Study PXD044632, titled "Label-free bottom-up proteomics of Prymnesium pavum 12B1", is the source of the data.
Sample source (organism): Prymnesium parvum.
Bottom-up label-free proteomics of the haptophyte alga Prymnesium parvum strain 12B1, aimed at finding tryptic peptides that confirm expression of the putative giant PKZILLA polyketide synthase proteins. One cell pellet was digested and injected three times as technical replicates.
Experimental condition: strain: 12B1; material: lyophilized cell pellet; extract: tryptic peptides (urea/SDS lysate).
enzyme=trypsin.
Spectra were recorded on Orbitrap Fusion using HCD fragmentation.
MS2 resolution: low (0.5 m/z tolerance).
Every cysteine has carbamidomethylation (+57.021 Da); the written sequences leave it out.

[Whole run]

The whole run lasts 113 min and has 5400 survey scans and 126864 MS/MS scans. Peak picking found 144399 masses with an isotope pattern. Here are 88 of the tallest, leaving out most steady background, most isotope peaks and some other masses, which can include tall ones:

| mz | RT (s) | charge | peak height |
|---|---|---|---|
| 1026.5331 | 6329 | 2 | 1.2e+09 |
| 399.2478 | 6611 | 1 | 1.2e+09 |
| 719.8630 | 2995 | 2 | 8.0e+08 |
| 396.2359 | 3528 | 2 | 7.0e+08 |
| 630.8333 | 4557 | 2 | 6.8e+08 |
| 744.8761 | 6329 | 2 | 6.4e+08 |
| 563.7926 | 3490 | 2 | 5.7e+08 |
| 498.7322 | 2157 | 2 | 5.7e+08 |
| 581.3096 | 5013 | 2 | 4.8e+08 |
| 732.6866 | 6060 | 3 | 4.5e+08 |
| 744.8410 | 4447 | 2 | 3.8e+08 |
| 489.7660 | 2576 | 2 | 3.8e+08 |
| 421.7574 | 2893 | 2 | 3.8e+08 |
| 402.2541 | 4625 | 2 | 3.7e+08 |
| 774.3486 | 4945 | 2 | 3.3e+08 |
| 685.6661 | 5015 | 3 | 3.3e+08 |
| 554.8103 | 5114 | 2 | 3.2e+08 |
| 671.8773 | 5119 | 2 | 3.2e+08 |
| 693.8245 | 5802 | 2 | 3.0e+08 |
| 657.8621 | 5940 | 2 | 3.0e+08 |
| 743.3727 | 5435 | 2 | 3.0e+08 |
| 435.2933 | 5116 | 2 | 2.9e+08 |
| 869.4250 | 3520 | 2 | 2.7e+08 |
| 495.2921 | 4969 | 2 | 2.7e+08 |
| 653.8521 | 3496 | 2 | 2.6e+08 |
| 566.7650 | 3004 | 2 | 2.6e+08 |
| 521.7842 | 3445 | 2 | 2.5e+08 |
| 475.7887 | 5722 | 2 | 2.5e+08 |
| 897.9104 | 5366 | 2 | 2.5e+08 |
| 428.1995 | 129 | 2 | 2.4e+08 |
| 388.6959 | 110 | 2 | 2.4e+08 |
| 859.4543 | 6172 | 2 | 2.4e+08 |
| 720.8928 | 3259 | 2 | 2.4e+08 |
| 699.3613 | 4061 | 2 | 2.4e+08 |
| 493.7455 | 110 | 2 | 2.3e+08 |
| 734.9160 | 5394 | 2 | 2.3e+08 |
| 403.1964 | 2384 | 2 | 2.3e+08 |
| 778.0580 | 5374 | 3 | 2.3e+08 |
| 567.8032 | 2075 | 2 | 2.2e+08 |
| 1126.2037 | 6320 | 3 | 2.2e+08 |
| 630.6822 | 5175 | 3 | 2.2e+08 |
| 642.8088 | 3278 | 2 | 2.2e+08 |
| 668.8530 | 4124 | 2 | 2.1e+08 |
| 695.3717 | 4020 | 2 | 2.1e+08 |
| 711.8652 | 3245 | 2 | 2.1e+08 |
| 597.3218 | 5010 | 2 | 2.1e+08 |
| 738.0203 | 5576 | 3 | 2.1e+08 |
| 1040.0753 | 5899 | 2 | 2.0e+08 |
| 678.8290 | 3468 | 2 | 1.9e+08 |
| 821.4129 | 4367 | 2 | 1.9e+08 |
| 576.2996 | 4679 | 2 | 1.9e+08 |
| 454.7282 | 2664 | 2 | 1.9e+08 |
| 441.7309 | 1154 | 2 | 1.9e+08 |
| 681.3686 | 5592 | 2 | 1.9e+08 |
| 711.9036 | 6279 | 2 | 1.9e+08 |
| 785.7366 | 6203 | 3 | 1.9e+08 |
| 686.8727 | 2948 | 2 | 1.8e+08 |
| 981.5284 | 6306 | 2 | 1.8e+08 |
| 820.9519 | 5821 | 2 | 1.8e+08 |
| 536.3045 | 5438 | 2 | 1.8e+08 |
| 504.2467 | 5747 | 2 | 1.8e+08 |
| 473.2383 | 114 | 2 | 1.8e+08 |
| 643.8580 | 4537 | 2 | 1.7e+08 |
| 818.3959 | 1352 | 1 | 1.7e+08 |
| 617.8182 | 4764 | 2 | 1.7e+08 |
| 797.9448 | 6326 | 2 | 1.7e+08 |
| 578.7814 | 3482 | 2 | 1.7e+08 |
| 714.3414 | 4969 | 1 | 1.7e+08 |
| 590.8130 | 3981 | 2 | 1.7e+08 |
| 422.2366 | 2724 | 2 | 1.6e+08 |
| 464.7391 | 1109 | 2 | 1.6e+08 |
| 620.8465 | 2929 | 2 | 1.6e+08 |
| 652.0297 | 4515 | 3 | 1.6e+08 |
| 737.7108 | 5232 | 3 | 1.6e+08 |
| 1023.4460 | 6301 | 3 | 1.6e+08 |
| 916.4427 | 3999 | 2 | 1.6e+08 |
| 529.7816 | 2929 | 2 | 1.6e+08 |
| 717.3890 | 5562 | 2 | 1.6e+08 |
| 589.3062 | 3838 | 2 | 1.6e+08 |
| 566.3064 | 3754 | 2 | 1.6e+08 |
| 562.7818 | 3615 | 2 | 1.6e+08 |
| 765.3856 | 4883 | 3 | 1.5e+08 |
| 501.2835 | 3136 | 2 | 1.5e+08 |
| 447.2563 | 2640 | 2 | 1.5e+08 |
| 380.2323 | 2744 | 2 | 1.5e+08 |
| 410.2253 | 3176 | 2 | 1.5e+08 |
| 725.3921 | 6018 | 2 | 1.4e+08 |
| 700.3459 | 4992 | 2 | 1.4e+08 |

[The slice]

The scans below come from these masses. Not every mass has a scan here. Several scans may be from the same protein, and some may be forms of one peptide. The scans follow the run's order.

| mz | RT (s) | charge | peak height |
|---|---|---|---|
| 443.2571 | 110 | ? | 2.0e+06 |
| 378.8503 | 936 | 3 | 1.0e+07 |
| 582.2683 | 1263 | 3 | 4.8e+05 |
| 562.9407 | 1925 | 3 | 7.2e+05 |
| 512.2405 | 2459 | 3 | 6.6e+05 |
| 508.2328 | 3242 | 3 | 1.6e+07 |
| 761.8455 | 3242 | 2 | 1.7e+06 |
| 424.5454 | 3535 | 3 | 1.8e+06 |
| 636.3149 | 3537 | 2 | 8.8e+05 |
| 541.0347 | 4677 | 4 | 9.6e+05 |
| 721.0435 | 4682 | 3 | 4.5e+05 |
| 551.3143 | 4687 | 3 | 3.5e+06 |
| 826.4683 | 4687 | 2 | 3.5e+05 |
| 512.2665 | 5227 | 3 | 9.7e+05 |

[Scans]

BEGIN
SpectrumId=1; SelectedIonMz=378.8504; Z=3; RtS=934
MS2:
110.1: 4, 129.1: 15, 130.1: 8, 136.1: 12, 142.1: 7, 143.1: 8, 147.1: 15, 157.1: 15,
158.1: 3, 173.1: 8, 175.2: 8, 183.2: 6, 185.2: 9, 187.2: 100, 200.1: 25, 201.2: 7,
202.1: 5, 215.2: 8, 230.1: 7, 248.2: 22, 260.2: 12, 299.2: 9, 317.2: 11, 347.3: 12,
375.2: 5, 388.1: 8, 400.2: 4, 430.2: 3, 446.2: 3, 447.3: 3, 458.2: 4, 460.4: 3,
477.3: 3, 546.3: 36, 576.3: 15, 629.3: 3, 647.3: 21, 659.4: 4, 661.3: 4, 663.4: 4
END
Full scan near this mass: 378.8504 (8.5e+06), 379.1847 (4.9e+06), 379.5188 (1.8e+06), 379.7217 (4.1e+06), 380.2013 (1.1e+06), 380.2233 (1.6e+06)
Possible peptides: not identified

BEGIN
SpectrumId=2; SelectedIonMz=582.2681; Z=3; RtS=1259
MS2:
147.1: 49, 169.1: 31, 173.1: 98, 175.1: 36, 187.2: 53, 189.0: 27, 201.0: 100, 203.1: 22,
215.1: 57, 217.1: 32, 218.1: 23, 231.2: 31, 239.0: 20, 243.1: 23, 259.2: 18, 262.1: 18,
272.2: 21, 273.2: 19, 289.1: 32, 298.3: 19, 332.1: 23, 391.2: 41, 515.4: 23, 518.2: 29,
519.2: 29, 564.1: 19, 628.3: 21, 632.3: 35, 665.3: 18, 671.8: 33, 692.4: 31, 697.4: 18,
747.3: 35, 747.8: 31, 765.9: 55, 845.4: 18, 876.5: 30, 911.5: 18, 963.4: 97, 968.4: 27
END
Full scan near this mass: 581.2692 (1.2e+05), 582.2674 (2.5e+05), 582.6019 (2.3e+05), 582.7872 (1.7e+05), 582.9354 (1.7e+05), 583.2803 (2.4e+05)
Possible peptides:
1. VDTSSSAEGHTSAPEAAK (prob. 99%)
Ion assignments: 147.1 -> y1; 289.1 -> y3; 515.4 -> y5; 911.5 -> y9; 968.4 -> y10; 628.3 -> y13(2+); 671.8 -> y14(2+); 765.9 -> y16(2+); 215.1 -> b2; 272.2 -> y3-NH3; 187.2 -> a2

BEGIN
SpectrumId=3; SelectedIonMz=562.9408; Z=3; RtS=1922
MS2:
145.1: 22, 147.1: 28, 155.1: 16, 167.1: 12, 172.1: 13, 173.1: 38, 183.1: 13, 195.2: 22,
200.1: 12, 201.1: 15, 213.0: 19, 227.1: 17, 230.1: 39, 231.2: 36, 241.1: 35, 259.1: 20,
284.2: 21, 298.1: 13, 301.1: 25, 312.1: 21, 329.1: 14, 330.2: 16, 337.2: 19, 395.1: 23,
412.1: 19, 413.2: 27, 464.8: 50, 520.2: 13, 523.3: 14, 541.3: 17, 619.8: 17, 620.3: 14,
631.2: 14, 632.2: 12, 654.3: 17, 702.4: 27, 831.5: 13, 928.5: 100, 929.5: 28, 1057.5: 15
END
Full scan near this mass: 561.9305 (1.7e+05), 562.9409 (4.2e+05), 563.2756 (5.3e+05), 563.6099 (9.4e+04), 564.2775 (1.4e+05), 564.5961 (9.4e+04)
Possible peptides:
1. EEATQAEPEANELKK (prob. 99%)
Ion assignments: 147.1 -> y1; 631.2 -> y5; 702.4 -> y6; 831.5 -> y7; 928.5 -> y8; 464.8 -> y8(2+); 1057.5 -> y9; 259.1 -> b2; 330.2 -> b3; 241.1 -> b2-H2O; 312.1 -> b3-H2O; 413.2 -> b4-H2O; 541.3 -> b5-H2O; 929.5 -> y8 iso1

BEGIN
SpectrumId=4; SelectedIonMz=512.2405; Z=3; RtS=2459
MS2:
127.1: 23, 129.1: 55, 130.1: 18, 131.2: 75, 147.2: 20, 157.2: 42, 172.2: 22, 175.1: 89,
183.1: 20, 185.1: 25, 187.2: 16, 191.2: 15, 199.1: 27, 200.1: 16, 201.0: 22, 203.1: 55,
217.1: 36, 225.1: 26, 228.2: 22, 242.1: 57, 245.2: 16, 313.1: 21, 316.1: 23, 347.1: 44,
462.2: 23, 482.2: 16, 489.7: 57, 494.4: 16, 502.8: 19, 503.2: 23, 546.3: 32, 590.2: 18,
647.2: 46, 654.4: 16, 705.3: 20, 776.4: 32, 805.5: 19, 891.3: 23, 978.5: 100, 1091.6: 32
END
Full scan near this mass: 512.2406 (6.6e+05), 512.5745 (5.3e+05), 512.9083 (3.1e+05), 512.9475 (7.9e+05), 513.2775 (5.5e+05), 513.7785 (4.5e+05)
Possible peptides:
1. LQAMISDADKDGDR (prob. 99%)
Ion assignments: 175.1 -> y1; 347.1 -> y3; 462.2 -> y4; 590.2 -> y5; 705.3 -> y6; 776.4 -> y7; 891.3 -> y8; 978.5 -> y9; 489.7 -> y9(2+); 1091.6 -> y10; 546.3 -> y10(2+); 647.2 -> y12(2+); 242.1 -> b2; 313.1 -> b3; 225.1 -> b2-NH3; 157.2 -> y1-H2O or b3(2+)

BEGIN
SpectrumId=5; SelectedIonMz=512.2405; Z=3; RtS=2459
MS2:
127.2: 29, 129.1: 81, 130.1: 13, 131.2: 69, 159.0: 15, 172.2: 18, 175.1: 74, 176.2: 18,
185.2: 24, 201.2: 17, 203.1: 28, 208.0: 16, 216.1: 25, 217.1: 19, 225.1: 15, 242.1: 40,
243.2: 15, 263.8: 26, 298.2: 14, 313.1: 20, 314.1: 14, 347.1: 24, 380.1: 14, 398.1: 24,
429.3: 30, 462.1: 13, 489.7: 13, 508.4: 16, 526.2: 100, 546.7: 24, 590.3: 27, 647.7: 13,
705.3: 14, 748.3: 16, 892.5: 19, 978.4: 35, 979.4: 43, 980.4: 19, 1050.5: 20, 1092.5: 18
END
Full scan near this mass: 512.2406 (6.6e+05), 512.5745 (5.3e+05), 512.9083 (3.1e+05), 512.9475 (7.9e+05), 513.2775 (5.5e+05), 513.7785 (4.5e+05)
Same precursor as scan 4 and at about the same time. The peaks in common include that scan's y3, y4, y5, y6, y9, y9(2+), y10(2+) and y12(2+).
Possible peptides:
1. LQAMISDADKDGDR (prob. 99%)
Ion assignments: 175.1 -> y1; 347.1 -> y3; 462.1 -> y4; 590.3 -> y5; 705.3 -> y6; 978.4 -> y9; 489.7 -> y9(2+); 546.7 -> y10(2+); 647.7 -> y12(2+); 242.1 -> b2; 313.1 -> b3; 225.1 -> b2-NH3

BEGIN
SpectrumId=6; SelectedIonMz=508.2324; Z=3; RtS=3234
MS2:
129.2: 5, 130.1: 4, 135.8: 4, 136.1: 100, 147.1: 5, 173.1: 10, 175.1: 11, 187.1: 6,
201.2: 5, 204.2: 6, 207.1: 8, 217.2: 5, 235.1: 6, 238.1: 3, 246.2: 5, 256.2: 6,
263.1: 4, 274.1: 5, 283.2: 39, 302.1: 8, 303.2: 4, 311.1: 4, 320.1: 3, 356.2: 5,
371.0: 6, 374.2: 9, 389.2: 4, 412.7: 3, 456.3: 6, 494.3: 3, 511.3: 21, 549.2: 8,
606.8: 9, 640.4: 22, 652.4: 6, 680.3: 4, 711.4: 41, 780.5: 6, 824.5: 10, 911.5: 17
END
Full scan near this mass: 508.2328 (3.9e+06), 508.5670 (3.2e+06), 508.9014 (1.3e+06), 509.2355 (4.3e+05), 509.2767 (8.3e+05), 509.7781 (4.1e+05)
Possible peptides:
1. YFDGESLAEHQAR (prob. 99%)
Ion assignments: 175.1 -> y1; 246.2 -> y2; 374.2 -> y3; 511.3 -> y4; 256.2 -> y4(2+); 640.4 -> y5; 711.4 -> y6; 824.5 -> y7; 412.7 -> y7(2+); 911.5 -> y8; 456.3 -> y8(2+); 549.2 -> y10(2+); 606.8 -> y11(2+); 680.3 -> y12(2+); 311.1 -> b2; 494.3 -> y4-NH3; 283.2 -> a2; 136.1 -> Imm-Y

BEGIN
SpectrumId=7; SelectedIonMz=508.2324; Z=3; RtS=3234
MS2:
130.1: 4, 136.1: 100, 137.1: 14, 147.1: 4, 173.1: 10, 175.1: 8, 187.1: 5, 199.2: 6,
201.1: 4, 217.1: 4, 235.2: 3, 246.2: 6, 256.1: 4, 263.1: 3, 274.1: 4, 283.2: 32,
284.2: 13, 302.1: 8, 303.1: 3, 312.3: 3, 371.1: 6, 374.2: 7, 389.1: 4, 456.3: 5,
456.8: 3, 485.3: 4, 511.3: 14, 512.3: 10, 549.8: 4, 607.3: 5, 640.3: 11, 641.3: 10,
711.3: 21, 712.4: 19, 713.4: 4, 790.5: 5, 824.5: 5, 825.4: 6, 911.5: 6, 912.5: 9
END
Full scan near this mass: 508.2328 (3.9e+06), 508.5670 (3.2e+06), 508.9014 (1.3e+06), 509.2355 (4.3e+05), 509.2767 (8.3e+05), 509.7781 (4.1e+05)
The same precursor as scan 6 and at about the same time. Recurring here: that scan's y3, y4, y4(2+), y5, y6, y7, y8 and y8(2+).
Possible peptides:
1. YFDGESLAEHQAR (prob. 99%)
Ion assignments: 175.1 -> y1; 246.2 -> y2; 374.2 -> y3; 511.3 -> y4; 256.1 -> y4(2+); 640.3 -> y5; 711.3 -> y6; 824.5 -> y7; 911.5 -> y8; 456.3 -> y8(2+); 283.2 -> a2; 136.1 -> Imm-Y

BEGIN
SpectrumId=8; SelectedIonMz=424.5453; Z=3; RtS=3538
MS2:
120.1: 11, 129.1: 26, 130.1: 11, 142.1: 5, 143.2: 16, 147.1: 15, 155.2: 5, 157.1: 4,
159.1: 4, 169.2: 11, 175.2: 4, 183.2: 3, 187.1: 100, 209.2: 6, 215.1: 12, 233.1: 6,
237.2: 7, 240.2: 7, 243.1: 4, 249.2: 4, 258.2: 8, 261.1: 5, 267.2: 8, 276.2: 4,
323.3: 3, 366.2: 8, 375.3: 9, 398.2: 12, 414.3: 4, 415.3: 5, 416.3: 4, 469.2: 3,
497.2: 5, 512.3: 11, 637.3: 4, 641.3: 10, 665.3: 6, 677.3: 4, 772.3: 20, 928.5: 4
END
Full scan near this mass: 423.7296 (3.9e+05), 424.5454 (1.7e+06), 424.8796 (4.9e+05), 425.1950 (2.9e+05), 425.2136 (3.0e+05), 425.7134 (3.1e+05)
Possible peptides:
1. TLEGVMEHVEK (prob. 99%)
Ion assignments: 147.1 -> y1; 276.2 -> y2; 375.3 -> y3; 512.3 -> y4; 641.3 -> y5; 772.3 -> y6; 928.5 -> y8; 215.1 -> b2; 129.1 -> y1-H2O; 187.1 -> a2; 258.2 -> y2-H2O or y6(3+)

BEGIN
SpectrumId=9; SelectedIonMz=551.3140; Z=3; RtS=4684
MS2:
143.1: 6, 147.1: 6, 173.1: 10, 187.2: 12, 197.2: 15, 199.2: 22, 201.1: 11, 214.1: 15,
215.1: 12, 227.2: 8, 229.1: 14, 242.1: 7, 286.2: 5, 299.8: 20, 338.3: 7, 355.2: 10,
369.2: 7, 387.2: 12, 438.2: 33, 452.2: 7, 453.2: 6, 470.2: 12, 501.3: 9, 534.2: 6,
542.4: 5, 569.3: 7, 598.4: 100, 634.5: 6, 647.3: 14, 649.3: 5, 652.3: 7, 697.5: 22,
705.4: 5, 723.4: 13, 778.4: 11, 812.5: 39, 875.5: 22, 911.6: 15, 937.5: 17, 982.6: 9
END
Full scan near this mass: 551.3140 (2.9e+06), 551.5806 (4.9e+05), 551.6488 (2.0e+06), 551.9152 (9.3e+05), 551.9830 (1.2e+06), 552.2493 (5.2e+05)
Possible peptides:
1. QLLDVTAVDVPTRPK (prob. 99%)
Ion assignments: 147.1 -> y1; 201.1 -> y3(2+); 501.3 -> y4; 598.4 -> y5; 299.8 -> y5(2+); 697.5 -> y6; 812.5 -> y7; 911.6 -> y8; 982.6 -> y9; 542.4 -> y10(2+); 649.3 -> y12(2+); 242.1 -> b2; 355.2 -> b3; 470.2 -> b4; 569.3 -> b5; 227.2 -> y2-NH3; 338.3 -> b3-NH3; 452.2 -> b4-H2O; 652.3 -> b6-H2O; 723.4 -> b7-H2O; 937.5 -> b9-H2O; 214.1 -> a2

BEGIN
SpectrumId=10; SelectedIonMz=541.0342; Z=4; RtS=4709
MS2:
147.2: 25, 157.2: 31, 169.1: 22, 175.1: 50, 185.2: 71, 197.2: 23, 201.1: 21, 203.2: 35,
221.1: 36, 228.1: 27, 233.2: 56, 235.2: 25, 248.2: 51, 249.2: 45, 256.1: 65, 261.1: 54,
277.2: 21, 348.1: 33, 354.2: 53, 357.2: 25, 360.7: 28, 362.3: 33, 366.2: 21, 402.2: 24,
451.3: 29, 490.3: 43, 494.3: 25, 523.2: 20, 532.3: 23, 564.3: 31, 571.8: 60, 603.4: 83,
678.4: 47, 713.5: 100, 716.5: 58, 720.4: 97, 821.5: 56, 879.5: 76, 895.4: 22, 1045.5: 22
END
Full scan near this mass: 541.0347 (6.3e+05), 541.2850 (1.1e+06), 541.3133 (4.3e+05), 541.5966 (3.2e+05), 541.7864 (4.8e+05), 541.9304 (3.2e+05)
Possible peptides:
1. KGPAPLNLEVPPHSFVDDTK (prob. 90%)
Ion assignments: 147.2 -> y1; 248.2 -> y2; 1045.5 -> y9; 571.8 -> y10(2+); 603.4 -> y16(3+); 354.2 -> b4; 451.3 -> b5; 564.3 -> b6; 678.4 -> b7; 895.4 -> y16-H2O(2+); 169.1 -> b2-NH3; 523.2 -> y9(2+) or b15-H2O(3+)

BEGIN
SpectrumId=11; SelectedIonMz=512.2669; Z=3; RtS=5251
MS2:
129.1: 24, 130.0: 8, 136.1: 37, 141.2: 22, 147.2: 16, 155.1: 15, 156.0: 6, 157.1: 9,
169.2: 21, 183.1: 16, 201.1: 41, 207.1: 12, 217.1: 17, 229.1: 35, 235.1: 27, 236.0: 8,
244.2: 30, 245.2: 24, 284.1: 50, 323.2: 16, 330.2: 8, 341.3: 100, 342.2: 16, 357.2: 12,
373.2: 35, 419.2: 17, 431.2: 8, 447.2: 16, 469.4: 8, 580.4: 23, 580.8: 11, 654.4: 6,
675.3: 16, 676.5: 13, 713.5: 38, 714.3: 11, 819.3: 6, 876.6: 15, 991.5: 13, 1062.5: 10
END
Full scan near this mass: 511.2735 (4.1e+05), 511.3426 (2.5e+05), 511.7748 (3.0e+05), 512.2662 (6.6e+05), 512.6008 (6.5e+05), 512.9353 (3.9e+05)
Possible peptides:
1. IDFPADYPFKPPK (prob. 99%)
Ion assignments: 147.2 -> y1; 244.2 -> y2; 341.3 -> y3; 469.4 -> y4; 235.1 -> y4(2+); 713.5 -> y6; 357.2 -> y6(2+); 876.6 -> y7; 991.5 -> y8; 1062.5 -> y9; 580.4 -> y10(2+); 229.1 -> b2; 330.2 -> b6(2+); 129.1 -> y1-H2O; 323.2 -> y3-H2O; 201.1 -> a2; 136.1 -> Imm-Y; 714.3 -> y6 iso1

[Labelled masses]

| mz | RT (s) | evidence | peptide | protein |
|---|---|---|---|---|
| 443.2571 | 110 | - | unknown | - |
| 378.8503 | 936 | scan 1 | unknown | - |
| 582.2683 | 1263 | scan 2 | VDTSSSAEGHTSAPEAAK | Uncharacterized protein (A0AB34JLP6) |
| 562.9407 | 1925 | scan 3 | EEATQAEPEANELKK | Uncharacterized protein (A0AB34IEA7) |
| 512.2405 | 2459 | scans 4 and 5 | LQAMISDADKDGDR | Fimbrin (A0AB34IXE3) |
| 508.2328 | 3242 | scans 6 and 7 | YFDGESLAEHQAR | Cytochrome b-c1 complex subunit Rieske, mitochondrial (A0AB34KBF1) |
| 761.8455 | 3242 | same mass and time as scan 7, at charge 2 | YFDGESLAEHQAR | Cytochrome b-c1 complex subunit Rieske, mitochondrial (A0AB34KBF1) |
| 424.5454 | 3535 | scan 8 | TLEGVMEHVEK | Eukaryotic translation initiation factor 3 subunit F (A0AB34IVL8) |
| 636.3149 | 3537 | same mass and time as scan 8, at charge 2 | TLEGVMEHVEK | Eukaryotic translation initiation factor 3 subunit F (A0AB34IVL8) |
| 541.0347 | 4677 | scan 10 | KGPAPLNLEVPPHSFVDDTK | Cytochrome b-c1 complex subunit Rieske, mitochondrial (A0AB34KBF1) |
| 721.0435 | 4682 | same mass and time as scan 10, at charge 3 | KGPAPLNLEVPPHSFVDDTK | Cytochrome b-c1 complex subunit Rieske, mitochondrial (A0AB34KBF1) |
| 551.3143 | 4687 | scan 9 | QLLDVTAVDVPTRPK | NADH:ubiquinone oxidoreductase 30kDa subunit domain-containing protein (A0AB34J8U6) |
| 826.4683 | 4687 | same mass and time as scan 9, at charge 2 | QLLDVTAVDVPTRPK | NADH:ubiquinone oxidoreductase 30kDa subunit domain-containing protein (A0AB34J8U6) |
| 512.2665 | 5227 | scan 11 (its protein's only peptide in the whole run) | IDFPADYPFKPPK | UBC core domain-containing protein (A0AB34IV95) (rests on one peptide) |

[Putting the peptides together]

- Scans 6, 7 and 10: 2 peptides of Cytochrome b-c1 complex subunit Rieske, mitochondrial (AB1Y20_000785, A0AB34KBF1). These scans cover residues 47-59 and 208-227 of its 231 residues.